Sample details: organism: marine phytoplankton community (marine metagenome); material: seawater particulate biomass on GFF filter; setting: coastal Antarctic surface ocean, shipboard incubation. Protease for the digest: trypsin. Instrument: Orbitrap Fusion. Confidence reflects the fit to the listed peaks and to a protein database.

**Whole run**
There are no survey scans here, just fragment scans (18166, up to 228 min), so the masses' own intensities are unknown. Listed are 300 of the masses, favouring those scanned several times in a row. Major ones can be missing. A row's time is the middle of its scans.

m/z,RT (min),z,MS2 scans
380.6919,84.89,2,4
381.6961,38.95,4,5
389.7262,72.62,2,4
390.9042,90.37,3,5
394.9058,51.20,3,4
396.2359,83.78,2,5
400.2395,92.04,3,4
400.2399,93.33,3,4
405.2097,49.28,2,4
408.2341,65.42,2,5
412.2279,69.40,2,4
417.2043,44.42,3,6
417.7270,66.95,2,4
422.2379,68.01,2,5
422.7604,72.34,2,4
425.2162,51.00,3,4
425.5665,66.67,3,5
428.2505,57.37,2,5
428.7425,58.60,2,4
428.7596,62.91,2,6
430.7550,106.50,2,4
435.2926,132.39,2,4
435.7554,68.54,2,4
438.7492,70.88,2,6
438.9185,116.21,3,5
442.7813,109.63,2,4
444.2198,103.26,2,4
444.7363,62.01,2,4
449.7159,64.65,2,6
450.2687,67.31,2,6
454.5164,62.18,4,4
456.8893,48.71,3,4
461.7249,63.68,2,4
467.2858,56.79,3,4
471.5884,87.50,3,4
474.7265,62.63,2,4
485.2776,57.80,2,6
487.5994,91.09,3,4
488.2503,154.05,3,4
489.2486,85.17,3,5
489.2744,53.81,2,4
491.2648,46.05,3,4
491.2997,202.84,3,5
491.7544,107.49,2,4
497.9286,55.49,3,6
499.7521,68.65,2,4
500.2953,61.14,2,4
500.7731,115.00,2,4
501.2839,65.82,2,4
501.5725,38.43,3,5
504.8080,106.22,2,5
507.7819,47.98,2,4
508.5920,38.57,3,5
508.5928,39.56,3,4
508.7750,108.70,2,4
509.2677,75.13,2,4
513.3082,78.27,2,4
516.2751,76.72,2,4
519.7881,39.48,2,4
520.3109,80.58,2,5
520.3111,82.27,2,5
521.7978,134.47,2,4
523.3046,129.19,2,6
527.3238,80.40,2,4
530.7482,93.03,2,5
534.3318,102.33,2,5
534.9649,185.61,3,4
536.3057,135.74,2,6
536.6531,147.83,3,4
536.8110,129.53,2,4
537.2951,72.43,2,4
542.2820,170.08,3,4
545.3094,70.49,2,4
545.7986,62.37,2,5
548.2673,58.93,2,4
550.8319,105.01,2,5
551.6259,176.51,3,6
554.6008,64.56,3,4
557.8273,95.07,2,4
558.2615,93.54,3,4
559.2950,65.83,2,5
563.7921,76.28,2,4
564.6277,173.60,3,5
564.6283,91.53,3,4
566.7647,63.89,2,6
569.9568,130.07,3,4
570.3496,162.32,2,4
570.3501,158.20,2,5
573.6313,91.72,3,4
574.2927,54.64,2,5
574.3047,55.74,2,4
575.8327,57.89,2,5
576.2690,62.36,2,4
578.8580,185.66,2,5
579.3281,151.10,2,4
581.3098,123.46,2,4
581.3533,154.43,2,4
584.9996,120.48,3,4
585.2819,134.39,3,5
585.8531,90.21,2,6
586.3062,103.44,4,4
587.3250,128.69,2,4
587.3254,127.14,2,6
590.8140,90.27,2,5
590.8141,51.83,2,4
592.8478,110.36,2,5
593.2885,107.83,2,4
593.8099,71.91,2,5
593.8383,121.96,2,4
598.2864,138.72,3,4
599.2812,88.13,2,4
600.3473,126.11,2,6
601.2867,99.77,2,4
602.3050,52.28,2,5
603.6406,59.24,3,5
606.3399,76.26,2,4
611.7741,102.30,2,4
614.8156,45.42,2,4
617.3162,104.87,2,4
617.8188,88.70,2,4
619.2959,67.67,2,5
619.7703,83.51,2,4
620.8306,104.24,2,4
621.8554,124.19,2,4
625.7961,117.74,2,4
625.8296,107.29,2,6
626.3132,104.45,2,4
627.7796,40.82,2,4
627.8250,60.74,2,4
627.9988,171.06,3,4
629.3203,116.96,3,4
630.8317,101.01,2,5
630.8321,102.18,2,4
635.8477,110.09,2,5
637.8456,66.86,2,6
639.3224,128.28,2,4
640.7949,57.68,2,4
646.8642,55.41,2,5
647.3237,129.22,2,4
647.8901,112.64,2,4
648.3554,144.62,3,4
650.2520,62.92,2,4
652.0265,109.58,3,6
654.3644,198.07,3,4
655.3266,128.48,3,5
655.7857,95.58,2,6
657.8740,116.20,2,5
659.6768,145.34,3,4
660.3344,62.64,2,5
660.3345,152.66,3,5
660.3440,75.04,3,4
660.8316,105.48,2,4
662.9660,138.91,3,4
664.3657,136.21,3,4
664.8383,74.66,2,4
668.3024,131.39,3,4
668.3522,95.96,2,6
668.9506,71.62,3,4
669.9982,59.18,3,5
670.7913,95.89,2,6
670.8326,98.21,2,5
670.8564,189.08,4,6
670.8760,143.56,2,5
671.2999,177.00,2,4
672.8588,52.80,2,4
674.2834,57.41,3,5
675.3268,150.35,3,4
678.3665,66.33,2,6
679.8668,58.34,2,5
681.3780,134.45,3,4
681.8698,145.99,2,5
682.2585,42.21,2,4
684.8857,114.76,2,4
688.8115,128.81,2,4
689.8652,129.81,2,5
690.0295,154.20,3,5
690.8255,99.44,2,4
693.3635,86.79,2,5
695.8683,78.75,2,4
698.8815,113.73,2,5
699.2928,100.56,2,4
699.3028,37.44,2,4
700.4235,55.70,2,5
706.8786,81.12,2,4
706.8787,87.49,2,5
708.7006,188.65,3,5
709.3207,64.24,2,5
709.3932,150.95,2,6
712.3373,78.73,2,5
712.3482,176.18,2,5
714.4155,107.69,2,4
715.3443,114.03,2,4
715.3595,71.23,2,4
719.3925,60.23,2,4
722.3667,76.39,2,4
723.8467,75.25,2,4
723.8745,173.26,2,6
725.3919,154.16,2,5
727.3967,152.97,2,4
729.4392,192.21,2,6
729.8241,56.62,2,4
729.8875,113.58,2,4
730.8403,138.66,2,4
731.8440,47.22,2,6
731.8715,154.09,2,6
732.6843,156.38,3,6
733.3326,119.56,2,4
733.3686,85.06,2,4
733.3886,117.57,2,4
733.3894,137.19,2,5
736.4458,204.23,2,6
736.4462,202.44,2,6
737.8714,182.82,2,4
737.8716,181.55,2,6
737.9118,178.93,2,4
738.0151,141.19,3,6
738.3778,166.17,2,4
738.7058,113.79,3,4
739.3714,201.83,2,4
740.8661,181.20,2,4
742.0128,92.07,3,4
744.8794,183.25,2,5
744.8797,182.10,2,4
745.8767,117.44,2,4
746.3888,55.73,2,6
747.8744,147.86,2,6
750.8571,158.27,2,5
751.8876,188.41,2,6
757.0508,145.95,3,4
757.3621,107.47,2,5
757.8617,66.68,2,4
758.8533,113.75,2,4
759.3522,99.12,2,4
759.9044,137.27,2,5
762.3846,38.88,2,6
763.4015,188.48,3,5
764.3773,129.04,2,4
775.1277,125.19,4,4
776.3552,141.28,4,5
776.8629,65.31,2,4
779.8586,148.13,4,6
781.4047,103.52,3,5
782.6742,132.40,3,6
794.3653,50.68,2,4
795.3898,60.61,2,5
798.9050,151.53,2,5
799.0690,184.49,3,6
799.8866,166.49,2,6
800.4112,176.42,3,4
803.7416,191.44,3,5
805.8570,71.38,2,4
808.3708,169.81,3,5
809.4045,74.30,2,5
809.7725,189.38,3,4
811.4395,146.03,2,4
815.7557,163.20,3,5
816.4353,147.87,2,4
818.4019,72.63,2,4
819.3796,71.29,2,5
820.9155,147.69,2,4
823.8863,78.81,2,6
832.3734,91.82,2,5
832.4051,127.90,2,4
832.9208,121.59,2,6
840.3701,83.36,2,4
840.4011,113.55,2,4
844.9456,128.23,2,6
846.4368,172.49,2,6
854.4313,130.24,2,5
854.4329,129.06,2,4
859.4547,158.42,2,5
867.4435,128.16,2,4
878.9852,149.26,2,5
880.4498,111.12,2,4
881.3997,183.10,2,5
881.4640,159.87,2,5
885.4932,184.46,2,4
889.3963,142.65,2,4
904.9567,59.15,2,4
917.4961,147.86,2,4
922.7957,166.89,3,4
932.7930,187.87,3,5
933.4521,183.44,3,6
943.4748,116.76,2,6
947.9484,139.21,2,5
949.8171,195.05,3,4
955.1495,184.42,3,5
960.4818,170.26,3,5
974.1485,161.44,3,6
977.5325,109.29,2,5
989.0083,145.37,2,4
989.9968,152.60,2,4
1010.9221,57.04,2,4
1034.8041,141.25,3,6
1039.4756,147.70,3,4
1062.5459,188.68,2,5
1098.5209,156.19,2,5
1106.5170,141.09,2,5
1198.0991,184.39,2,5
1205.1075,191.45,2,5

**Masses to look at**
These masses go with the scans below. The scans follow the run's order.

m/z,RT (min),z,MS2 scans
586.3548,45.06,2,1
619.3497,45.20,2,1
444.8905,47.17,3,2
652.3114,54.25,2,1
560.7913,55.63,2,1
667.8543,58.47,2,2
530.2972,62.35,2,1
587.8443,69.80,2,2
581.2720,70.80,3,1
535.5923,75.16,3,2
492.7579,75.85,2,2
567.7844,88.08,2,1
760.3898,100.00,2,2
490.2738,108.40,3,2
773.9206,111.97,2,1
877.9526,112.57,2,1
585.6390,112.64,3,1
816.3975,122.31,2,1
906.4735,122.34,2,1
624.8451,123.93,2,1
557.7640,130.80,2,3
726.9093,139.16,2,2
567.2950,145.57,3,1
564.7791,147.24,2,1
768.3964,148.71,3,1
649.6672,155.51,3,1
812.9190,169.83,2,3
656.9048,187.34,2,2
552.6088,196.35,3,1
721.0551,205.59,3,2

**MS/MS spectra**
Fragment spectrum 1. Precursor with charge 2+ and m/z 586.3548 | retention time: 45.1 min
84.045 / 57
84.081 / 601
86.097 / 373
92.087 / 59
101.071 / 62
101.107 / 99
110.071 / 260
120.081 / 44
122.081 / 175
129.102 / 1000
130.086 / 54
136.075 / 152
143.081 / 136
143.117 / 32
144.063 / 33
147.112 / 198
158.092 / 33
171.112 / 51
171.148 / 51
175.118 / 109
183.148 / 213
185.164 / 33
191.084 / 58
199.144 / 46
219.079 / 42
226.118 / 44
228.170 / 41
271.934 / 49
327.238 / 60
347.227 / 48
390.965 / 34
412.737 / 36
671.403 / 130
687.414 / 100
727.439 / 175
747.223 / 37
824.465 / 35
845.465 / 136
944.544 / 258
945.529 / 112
Call: KVVSSPGGLTVK
Confidence: fairly confident
What each peak is: 147.11 = y1, 347.23 = y3, 671.40 = y7, 845.47 = y9, 944.54 = y10, 228.17 = b2, 327.24 = b3, 129.10 = y1-H2O, 130.09 = y1-NH3, 101.11 = a1, 84.08 = imm. K-NH3, 86.10 = imm. L/I

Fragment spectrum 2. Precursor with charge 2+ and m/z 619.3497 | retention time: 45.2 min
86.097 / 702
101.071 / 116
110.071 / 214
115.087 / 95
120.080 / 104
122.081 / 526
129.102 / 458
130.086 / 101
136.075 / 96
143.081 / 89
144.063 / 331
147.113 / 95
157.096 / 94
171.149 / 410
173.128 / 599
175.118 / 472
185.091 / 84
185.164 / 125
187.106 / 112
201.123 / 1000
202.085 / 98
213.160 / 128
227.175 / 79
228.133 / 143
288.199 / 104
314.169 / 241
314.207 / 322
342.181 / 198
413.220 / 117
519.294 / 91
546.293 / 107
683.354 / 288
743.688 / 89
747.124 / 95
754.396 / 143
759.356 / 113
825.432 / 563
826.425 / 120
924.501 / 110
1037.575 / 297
Call: TVLVAAHGNSIR
Confidence: fairly confident
What each peak is: 175.12 = y1, 288.20 = y2, 546.29 = y5, 683.35 = y6, 342.18 = y6^2+, 754.40 = y7, 825.43 = y8, 413.22 = y8^2+, 924.50 = y9, 1037.58 = y10, 519.29 = y10^2+, 201.12 = b2, 314.21 = b3, 173.13 = a2, 115.09 = AA-CO internal, 143.08 = AA internal, 185.16 = VL-CO internal, 213.16 = VL internal, 86.10 = imm. L/I, 110.07 = imm. H

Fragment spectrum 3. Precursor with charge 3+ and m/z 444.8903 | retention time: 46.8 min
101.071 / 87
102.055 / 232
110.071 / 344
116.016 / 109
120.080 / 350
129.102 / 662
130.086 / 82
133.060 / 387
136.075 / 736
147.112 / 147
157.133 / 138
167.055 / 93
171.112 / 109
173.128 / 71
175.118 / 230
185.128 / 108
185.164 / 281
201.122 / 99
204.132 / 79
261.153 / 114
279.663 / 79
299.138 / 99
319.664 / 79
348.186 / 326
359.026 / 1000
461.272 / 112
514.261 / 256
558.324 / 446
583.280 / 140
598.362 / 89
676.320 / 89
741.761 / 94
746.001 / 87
Call: RLEDC[+57.0215]TPLSGGK
Confidence: confident
What each peak is: 147.11 = y1, 204.13 = y2, 261.15 = y3, 348.19 = y4, 461.27 = y5, 558.32 = y6, 279.66 = y6^2+, 514.26 = b4, 129.10 = y1-H2O, 130.09 = y1-NH3, 102.06 = imm. E

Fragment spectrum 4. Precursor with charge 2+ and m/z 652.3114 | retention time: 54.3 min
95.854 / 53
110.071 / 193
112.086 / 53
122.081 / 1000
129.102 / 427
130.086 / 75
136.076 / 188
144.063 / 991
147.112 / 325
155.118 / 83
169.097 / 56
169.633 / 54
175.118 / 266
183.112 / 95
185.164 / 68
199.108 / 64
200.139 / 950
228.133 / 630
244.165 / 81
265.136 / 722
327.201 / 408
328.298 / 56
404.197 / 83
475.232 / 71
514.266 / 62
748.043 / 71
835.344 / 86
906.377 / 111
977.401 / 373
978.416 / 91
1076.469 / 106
Call: NLVAAC[+57.0215]AEAC[+57.0215]PK
Confidence: confident
What each peak is: 147.11 = y1, 244.17 = y2, 404.20 = y3, 475.23 = y4, 835.34 = y7, 906.38 = y8, 228.13 = b2, 327.20 = b3, 129.10 = y1-H2O, 130.09 = y1-NH3, 200.14 = a2

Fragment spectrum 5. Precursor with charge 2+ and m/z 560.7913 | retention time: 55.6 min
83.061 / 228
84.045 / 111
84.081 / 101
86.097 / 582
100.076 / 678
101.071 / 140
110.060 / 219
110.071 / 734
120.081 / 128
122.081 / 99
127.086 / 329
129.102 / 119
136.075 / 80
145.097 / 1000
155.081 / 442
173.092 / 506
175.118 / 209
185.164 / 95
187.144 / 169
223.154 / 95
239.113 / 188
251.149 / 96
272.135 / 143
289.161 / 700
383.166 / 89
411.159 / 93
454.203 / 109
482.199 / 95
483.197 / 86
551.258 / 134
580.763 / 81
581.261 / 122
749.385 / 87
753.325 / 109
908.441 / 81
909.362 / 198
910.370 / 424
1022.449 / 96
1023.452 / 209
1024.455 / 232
Call: VNSASINM[+15.9949]LR
Confidence: tentative
What each peak is: 175.12 = y1, 749.39 = y6, 86.10 = imm. L/I

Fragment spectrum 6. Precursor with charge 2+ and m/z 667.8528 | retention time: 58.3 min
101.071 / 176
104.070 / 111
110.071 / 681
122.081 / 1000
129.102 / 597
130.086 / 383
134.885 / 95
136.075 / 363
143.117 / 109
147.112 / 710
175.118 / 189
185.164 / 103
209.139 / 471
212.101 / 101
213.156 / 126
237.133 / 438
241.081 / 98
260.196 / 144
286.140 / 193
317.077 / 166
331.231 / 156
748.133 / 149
Call: no peptide assigned

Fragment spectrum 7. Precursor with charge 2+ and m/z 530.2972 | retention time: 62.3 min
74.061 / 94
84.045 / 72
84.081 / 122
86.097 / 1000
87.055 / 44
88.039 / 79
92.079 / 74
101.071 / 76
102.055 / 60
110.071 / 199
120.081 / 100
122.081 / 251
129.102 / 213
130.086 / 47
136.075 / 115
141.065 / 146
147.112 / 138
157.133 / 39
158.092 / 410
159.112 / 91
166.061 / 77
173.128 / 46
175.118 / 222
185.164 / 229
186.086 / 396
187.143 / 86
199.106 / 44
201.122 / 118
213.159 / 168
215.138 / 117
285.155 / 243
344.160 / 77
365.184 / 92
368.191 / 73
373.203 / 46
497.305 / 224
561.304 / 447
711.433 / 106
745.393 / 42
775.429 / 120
Call: no confident match

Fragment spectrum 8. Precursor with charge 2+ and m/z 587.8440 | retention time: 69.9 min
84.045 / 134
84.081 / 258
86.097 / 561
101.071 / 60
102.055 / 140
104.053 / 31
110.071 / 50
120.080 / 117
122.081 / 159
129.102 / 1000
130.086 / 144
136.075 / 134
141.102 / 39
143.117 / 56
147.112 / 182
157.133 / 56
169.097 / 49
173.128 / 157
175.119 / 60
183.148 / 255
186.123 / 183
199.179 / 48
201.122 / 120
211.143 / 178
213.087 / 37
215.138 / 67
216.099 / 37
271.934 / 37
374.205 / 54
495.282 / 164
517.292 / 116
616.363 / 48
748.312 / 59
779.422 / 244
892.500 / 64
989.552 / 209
Call: GKPLYVGLAEK
Confidence: confident
What each peak is: 147.11 = y1, 517.29 = y5, 616.36 = y6, 779.42 = y7, 892.50 = y8, 989.55 = y9, 495.28 = y9^2+, 186.12 = b2, 129.10 = y1-H2O, 130.09 = y1-NH3, 169.10 = b2-NH3, 374.21 = PLY internal, 84.05 = imm. E-H2O, 84.08 = imm. K-NH3, 86.10 = imm. L/I, 102.06 = imm. E, 136.08 = imm. Y

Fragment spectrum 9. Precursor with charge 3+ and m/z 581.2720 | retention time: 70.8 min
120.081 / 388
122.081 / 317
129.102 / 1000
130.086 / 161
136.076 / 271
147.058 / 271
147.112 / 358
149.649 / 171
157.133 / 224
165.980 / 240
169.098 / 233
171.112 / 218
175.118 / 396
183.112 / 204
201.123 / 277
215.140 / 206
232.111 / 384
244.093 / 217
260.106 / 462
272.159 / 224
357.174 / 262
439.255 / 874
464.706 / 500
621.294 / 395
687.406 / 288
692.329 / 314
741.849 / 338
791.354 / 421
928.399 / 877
Call: VC[+57.0215]VLGDAVHC[+57.0215]EQAQR
Confidence: fairly confident
What each peak is: 175.12 = y1, 791.35 = y6, 928.40 = y7, 464.71 = y7^2+, 692.33 = y12^2+, 741.85 = y13^2+, 260.11 = b2, 232.11 = a2, 244.09 = GDA internal, 357.17 = LGDA internal

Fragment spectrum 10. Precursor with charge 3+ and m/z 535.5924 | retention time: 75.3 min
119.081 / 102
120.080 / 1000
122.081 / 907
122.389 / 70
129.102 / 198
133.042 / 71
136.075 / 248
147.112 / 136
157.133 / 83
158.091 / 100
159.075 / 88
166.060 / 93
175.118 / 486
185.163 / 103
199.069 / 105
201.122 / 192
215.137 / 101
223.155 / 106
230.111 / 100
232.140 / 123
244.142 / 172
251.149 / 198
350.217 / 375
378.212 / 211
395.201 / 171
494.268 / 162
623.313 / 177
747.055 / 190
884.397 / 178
Call: HLVHFSTC[+57.0215]EVYGR
Confidence: confident
What each peak is: 175.12 = y1, 232.14 = y2, 395.20 = y3, 494.27 = y4, 623.31 = y5, 884.40 = y7, 251.15 = b2, 350.22 = b3, 244.14 = b4^2+, 158.09 = y1-NH3, 223.16 = a2, 120.08 = imm. F, 133.04 = imm. C(cam), 136.08 = imm. Y

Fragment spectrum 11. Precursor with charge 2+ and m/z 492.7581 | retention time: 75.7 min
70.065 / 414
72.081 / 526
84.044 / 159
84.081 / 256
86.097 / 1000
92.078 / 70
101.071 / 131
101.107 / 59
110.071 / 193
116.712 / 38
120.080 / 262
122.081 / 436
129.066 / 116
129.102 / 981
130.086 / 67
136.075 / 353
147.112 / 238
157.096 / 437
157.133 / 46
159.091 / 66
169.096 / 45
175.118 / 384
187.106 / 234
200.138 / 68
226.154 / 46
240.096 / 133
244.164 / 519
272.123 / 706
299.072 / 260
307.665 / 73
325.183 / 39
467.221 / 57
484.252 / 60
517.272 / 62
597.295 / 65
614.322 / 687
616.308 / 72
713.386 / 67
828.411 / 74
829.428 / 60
Call: GVDVPNLDR
Confidence: confident
What each peak is: 175.12 = y1, 517.27 = y4, 614.32 = y5, 307.67 = y5^2+, 713.39 = y6, 828.41 = y7, 157.10 = b2, 272.12 = b3, 597.30 = y5-NH3, 129.10 = a2, 325.18 = PNL internal, 70.07 = imm. P, 72.08 = imm. V, 86.10 = imm. L/I

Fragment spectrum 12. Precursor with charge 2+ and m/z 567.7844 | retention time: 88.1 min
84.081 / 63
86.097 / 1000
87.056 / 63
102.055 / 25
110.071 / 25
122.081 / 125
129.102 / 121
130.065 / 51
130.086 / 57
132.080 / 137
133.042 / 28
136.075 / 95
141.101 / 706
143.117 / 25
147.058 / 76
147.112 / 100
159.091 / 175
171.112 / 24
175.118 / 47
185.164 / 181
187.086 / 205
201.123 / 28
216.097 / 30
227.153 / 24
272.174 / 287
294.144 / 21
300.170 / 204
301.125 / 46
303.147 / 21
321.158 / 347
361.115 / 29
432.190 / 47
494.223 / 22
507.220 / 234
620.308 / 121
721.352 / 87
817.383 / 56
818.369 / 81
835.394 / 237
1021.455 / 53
Call: LWNTLGEC[+71.0371]K
Confidence: fairly confident
What each peak is: 147.11 = y1, 321.16 = y2, 507.22 = y4, 620.31 = y5, 721.35 = y6, 835.39 = y7, 300.17 = b2, 129.10 = y1-H2O, 130.09 = y1-NH3, 303.15 = y2-H2O, 432.19 = y3-H2O, 817.38 = y7-H2O, 818.37 = y7-NH3, 272.17 = a2, 143.12 = LG-CO internal, 171.11 = LG internal, 216.10 = NT internal, 361.12 = GEC[+71.0371] internal, 84.08 = imm. K-NH3, 86.10 = imm. L/I, 87.06 = imm. N, 102.06 = imm. E, 159.09 = imm. W

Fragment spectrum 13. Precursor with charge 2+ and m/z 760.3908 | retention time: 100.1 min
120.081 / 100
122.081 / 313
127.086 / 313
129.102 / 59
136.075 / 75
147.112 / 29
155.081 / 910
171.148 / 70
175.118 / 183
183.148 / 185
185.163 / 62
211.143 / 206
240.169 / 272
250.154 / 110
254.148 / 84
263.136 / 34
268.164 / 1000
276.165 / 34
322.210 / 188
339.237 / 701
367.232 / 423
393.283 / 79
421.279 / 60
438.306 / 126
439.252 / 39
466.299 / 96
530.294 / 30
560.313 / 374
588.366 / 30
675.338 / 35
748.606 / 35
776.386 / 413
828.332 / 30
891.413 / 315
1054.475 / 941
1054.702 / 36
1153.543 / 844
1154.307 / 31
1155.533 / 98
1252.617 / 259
Call: GPLVVYDTDNGITR
Confidence: confident
What each peak is: 175.12 = y1, 276.17 = y2, 560.31 = y5, 675.34 = y6, 776.39 = y7, 891.41 = y8, 1054.48 = y9, 1153.54 = y10, 1252.62 = y11, 155.08 = b2, 268.16 = b3, 367.23 = b4, 466.30 = b5, 250.15 = b3-H2O, 127.09 = a2, 240.17 = a3, 339.24 = a4, 438.31 = a5, 183.15 = PL-CO internal, 211.14 = PL internal, 263.14 = VY internal, 136.08 = imm. Y

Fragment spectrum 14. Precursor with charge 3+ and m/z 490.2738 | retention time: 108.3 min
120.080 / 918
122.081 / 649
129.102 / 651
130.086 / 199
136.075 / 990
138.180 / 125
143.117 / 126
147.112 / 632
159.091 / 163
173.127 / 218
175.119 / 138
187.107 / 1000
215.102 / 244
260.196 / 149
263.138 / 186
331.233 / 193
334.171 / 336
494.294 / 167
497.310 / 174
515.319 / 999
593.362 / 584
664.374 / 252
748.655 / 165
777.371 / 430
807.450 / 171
Call: KTVTAM[+15.9949]DIVYALK
Confidence: fairly confident
What each peak is: 147.11 = y1, 260.20 = y2, 331.23 = y3, 494.29 = y4, 593.36 = y5, 129.10 = y1-H2O, 130.09 = y1-NH3, 334.17 = VYA internal, 136.08 = imm. Y

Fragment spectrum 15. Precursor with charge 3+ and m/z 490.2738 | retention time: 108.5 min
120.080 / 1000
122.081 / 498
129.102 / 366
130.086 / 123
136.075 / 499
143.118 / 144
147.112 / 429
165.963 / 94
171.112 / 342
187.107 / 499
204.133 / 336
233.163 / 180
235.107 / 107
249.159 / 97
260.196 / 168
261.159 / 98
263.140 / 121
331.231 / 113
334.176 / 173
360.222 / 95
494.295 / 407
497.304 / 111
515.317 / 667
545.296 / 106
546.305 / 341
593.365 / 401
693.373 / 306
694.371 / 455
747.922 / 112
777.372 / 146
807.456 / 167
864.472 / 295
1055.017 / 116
The same precursor as scan 14 and at about the same time. Recurring here: that scan's y1, y2, y3, y4 and y5.
Call: KTVTAM[+15.9949]DIVYALK
Confidence: fairly confident
What each peak is: 147.11 = y1, 260.20 = y2, 331.23 = y3, 494.30 = y4, 593.37 = y5, 129.10 = y1-H2O, 130.09 = y1-NH3, 334.18 = VYA internal, 136.08 = imm. Y

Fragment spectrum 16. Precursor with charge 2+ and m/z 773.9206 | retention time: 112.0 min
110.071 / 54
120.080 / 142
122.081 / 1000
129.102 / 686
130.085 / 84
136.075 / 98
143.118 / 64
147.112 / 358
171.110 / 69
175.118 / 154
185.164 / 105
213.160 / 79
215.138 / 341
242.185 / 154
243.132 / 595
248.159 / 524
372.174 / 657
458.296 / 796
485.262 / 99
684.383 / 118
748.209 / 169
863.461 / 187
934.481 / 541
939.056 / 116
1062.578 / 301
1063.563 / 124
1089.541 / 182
Call: IEELKAEFEPLTK
Confidence: confident
What each peak is: 147.11 = y1, 248.16 = y2, 458.30 = y4, 934.48 = y8, 1062.58 = y9, 243.13 = b2, 372.17 = b3, 485.26 = b4, 684.38 = b6, 1089.54 = b9, 129.10 = y1-H2O, 130.09 = y1-NH3, 215.14 = a2, 242.19 = LK internal, 120.08 = imm. F

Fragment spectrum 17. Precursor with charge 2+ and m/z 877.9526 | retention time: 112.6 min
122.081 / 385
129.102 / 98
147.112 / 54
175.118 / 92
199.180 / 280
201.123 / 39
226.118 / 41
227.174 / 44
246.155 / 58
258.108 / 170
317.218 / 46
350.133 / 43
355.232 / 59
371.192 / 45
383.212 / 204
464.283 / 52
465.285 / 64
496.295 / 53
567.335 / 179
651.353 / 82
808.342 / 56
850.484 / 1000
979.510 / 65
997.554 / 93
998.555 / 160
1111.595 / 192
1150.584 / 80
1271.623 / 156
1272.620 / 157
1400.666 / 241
Call: LLQEC[+57.0215]NFPSVAIHAR
Confidence: confident
What each peak is: 175.12 = y1, 246.16 = y2, 383.21 = y3, 496.30 = y4, 567.34 = y5, 850.48 = y8, 997.55 = y9, 1111.60 = y10, 1271.62 = y11, 1400.67 = y12, 227.17 = b2, 355.23 = b3, 199.18 = a2, 258.11 = QE internal, 371.19 = LQE internal, 1272.62 = y11 isotope

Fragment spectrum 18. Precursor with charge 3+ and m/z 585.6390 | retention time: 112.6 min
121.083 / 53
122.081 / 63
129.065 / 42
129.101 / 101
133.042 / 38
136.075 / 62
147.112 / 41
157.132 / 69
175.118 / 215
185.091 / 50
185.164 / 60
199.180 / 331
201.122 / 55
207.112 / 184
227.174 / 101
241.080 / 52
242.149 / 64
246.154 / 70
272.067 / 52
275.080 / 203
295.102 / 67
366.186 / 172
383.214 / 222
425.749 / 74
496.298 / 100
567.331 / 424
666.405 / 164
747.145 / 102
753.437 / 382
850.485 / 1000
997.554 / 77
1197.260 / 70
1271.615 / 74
The same neutral mass as scan 17, at another charge and at about the same time. Recurring here: that scan's y1, y2, y3, y4, y5, y8, y9 and y11.
Call: LLQEC[+57.0215]NFPSVAIHAR
Confidence: confident
What each peak is: 175.12 = y1, 246.15 = y2, 383.21 = y3, 496.30 = y4, 567.33 = y5, 666.41 = y6, 753.44 = y7, 850.49 = y8, 425.75 = y8^2+, 997.55 = y9, 1271.62 = y11, 227.17 = b2, 366.19 = y3-NH3, 199.18 = a2, 185.09 = PS internal, 242.15 = LQ internal, 275.08 = C[+57.0215]N internal, 133.04 = imm. C(cam)

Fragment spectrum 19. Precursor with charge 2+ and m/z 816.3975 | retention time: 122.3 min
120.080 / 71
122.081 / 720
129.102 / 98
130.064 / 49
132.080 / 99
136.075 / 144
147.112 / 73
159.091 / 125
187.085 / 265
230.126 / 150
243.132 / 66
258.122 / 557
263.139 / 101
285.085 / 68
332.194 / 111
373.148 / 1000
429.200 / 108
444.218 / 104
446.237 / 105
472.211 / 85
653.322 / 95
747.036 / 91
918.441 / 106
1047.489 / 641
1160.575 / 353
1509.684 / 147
Call: AWDVIETEELNGQK
Confidence: confident
What each peak is: 147.11 = y1, 332.19 = y3, 446.24 = y4, 918.44 = y8, 1047.49 = y9, 1160.58 = y10, 258.12 = b2, 373.15 = b3, 472.21 = b4, 129.10 = y1-H2O, 230.13 = a2, 444.22 = a4, 243.13 = IE internal, 159.09 = imm. W

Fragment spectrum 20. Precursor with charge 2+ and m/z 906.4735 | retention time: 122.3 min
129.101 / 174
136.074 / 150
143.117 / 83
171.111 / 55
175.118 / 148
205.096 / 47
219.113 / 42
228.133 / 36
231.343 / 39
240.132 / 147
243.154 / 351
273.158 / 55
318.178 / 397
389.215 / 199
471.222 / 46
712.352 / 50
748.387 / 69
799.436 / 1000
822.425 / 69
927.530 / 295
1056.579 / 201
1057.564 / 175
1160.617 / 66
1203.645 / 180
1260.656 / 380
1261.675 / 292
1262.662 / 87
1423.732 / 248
Call: GIFAYGFEKPSAIQQR
Confidence: confident
What each peak is: 175.12 = y1, 799.44 = y7, 927.53 = y8, 1056.58 = y9, 1203.65 = y10, 1260.66 = y11, 1423.73 = y12, 171.11 = b2, 318.18 = b3, 389.22 = b4, 143.12 = a2, 205.10 = GF internal, 219.11 = FA internal, 136.07 = imm. Y

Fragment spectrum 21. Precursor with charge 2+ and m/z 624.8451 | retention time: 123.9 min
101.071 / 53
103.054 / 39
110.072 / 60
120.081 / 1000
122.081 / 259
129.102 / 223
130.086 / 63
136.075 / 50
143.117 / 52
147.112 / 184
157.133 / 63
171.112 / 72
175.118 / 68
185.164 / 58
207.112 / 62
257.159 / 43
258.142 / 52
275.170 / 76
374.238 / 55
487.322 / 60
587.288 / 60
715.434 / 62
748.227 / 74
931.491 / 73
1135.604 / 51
Call: IGFSEVELVQK
Confidence: confident
What each peak is: 147.11 = y1, 275.17 = y2, 374.24 = y3, 487.32 = y4, 715.43 = y6, 1135.60 = y10, 171.11 = b2, 129.10 = y1-H2O, 130.09 = y1-NH3, 257.16 = y2-H2O, 258.14 = y2-NH3, 143.12 = a2, 101.07 = imm. Q, 120.08 = imm. F

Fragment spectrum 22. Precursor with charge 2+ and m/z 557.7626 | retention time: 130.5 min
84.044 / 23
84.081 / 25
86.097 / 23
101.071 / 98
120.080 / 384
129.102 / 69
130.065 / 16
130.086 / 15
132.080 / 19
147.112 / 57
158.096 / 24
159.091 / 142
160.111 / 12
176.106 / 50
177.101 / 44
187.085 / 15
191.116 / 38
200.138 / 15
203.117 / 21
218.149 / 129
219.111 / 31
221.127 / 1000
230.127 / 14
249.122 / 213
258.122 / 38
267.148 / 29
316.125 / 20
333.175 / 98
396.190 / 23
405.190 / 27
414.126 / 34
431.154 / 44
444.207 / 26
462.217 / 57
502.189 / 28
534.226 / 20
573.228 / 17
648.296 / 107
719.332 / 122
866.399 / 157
Call: FTFSANDNAK
Confidence: fairly confident
What each peak is: 147.11 = y1, 218.15 = y2, 719.33 = y7, 866.40 = y8, 249.12 = b2, 396.19 = b3, 129.10 = y1-H2O, 130.09 = y1-NH3, 200.14 = y2-H2O, 221.13 = a2, 84.08 = imm. K-NH3, 120.08 = imm. F

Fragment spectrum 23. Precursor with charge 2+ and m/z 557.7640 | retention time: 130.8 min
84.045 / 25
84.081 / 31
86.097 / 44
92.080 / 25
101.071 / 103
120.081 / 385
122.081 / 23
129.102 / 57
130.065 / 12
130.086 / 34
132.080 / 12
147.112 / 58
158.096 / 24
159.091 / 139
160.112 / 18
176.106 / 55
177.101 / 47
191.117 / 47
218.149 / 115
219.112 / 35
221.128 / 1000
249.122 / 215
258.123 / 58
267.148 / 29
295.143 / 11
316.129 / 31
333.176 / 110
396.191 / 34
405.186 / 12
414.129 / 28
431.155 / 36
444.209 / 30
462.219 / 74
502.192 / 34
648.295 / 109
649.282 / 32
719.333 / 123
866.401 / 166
Same precursor as scan 22 and at about the same time. Recurring here: scan 22's b2, b3, y1, y2, y7 and y8.
Call: FTFSANDNAK
Confidence: fairly confident
What each peak is: 147.11 = y1, 218.15 = y2, 719.33 = y7, 866.40 = y8, 249.12 = b2, 396.19 = b3, 129.10 = y1-H2O, 130.09 = y1-NH3, 221.13 = a2, 84.08 = imm. K-NH3, 120.08 = imm. F

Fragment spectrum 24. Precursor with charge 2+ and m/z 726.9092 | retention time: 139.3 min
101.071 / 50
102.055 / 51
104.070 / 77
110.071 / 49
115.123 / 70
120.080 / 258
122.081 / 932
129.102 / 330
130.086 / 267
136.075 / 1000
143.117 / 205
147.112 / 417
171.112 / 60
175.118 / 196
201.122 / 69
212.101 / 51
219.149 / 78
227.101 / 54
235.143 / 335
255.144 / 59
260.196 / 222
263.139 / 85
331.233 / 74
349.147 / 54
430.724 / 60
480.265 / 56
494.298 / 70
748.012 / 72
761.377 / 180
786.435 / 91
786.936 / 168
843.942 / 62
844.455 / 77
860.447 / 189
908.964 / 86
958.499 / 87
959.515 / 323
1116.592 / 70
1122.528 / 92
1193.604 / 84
Relative to scan 14, the neutral mass is about 16.00 Da lighter. The peaks in common include that scan's y1, y2, y3 and y4.
Call: KTVTAMDIVYALK
Confidence: fairly confident
What each peak is: 147.11 = y1, 260.20 = y2, 331.23 = y3, 494.30 = y4, 860.45 = b8, 430.72 = b8^2+, 959.52 = b9, 480.27 = b9^2+, 1193.60 = b11, 129.10 = y1-H2O, 130.09 = y1-NH3, 201.12 = TV internal, 235.14 = VY-CO internal, 263.14 = VY internal, 136.08 = imm. Y

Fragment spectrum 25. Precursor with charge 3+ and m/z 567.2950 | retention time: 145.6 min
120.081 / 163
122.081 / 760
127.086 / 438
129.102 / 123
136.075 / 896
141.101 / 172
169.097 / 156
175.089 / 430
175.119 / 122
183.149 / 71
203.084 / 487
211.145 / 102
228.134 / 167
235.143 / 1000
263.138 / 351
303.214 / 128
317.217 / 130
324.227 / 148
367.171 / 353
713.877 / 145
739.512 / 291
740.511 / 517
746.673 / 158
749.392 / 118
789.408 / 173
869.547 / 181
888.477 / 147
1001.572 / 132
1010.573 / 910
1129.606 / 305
Call: AMAPAEQLVEEVEKR
Confidence: confident
What each peak is: 175.12 = y1, 303.21 = y2, 789.41 = y6, 888.48 = y7, 1001.57 = y8, 1129.61 = y9, 713.88 = y12^2+, 749.39 = y13^2+, 203.08 = b2, 175.09 = a2

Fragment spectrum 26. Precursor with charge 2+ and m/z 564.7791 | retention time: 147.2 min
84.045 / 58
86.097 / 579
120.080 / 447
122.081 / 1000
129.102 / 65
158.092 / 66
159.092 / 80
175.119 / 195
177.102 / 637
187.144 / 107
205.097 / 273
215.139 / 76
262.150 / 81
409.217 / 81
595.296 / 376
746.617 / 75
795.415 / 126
Call: GFETVWYAR
Confidence: confident
What each peak is: 175.12 = y1, 409.22 = y3, 595.30 = y4, 795.42 = y6, 205.10 = b2, 158.09 = y1-NH3, 177.10 = a2, 84.05 = imm. E-H2O, 120.08 = imm. F, 159.09 = imm. W

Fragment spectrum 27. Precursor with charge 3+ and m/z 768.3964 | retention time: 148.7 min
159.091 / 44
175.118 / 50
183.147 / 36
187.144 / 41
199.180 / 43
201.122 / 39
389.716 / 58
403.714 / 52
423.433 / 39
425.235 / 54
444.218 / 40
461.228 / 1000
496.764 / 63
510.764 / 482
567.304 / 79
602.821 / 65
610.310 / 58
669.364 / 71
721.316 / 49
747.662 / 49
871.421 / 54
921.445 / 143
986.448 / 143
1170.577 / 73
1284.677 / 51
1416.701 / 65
Call: RLVNEGHDVIALDNFFTSQK
Confidence: fairly confident
What each peak is: 610.31 = y5, 871.42 = y7, 986.45 = y8, 1170.58 = y10, 669.36 = b6, 403.71 = b7^2+, 921.45 = b8, 461.23 = b8^2+, 510.76 = b9^2+, 567.30 = b10^2+, 602.82 = b11^2+

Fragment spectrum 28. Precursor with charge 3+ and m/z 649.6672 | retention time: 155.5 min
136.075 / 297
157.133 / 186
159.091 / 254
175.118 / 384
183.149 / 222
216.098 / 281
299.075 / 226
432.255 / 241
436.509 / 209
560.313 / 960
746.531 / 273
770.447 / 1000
Call: GASVYTHWFQPLGASGLR
Confidence: fairly confident
What each peak is: 175.12 = y1, 432.26 = y4, 560.31 = y6, 770.45 = y8, 216.10 = b3, 136.08 = imm. Y, 159.09 = imm. W

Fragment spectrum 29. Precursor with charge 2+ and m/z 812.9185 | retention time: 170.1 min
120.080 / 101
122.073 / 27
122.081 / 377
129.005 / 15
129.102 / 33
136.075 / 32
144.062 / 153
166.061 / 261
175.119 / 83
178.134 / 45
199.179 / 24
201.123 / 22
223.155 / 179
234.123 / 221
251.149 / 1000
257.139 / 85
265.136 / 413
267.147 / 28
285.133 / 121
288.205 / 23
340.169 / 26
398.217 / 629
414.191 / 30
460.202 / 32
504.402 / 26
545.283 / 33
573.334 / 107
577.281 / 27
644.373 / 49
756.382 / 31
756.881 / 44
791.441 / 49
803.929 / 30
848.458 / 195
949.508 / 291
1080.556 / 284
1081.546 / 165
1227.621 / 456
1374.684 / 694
Call: LHFFMTGFAPLTSR
Confidence: confident
What each peak is: 175.12 = y1, 573.33 = y5, 644.37 = y6, 791.44 = y7, 848.46 = y8, 949.51 = y9, 1080.56 = y10, 1227.62 = y11, 1374.68 = y12, 756.38 = y13^2+, 251.15 = b2, 398.22 = b3, 545.28 = b4, 223.16 = a2, 257.14 = HF-CO internal, 285.13 = HF internal, 120.08 = imm. F, 756.88 = y13^2+ isotope

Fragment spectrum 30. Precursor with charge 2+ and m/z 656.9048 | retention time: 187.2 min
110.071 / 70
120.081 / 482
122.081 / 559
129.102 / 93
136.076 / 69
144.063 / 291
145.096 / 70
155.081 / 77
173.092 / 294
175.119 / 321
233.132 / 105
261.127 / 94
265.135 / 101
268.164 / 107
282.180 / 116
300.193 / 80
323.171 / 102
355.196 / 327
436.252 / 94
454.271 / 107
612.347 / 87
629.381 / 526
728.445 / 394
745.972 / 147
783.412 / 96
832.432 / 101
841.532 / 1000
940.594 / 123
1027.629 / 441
Call: ATLSVIVPILMR
Confidence: confident
What each peak is: 175.12 = y1, 629.38 = y5, 728.45 = y6, 841.53 = y7, 940.59 = y8, 1027.63 = y9, 173.09 = b2, 612.35 = y5-NH3, 155.08 = b2-H2O, 268.16 = b3-H2O, 355.20 = b4-H2O, 454.27 = b5-H2O, 145.10 = a2, 282.18 = LSV-H2O internal, 300.19 = LSV internal

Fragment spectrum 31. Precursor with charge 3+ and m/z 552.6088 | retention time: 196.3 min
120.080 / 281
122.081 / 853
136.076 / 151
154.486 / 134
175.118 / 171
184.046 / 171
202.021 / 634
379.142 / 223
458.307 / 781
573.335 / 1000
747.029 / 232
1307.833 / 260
Call: AFC[+57.0215]YVDDLVDGLIR
Confidence: fairly confident
What each peak is: 175.12 = y1, 458.31 = y4, 573.34 = y5, 379.14 = b3, 120.08 = imm. F, 136.08 = imm. Y

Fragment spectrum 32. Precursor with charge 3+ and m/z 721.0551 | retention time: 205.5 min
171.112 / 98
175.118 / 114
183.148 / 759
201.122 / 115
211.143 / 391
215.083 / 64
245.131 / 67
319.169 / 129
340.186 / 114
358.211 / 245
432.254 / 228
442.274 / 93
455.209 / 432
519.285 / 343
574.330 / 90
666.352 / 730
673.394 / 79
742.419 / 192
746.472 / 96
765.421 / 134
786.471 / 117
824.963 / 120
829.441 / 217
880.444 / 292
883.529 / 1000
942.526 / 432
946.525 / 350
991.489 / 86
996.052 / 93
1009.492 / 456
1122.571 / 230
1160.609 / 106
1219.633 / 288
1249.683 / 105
Call: unassigned

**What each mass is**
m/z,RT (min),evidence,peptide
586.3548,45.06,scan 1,KVVSSPGGLTVK
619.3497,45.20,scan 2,TVLVAAHGNSIR
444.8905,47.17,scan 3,RLEDC[+57.0215]TPLSGGK
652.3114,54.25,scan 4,NLVAAC[+57.0215]AEAC[+57.0215]PK
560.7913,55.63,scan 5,VNSASINM[+15.9949]LR (uncertain)
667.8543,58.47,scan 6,unknown
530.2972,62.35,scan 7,unknown
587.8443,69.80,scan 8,GKPLYVGLAEK
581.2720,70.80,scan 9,VC[+57.0215]VLGDAVHC[+57.0215]EQAQR
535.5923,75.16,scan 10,HLVHFSTC[+57.0215]EVYGR
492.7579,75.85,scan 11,GVDVPNLDR
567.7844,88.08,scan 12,LWNTLGEC[+71.0371]K
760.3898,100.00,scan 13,GPLVVYDTDNGITR
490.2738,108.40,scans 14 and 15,KTVTAM[+15.9949]DIVYALK
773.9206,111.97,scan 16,IEELKAEFEPLTK
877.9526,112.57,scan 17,LLQEC[+57.0215]NFPSVAIHAR
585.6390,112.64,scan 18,LLQEC[+57.0215]NFPSVAIHAR
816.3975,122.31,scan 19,AWDVIETEELNGQK
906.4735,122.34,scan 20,GIFAYGFEKPSAIQQR
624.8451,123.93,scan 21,IGFSEVELVQK
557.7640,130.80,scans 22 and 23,FTFSANDNAK
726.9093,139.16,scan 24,KTVTAMDIVYALK
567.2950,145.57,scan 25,AMAPAEQLVEEVEKR
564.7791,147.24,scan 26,GFETVWYAR
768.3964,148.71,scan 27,RLVNEGHDVIALDNFFTSQK
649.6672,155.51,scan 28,GASVYTHWFQPLGASGLR
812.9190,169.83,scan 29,LHFFMTGFAPLTSR
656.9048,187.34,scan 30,ATLSVIVPILMR
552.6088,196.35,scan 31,AFC[+57.0215]YVDDLVDGLIR
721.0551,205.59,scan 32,unknown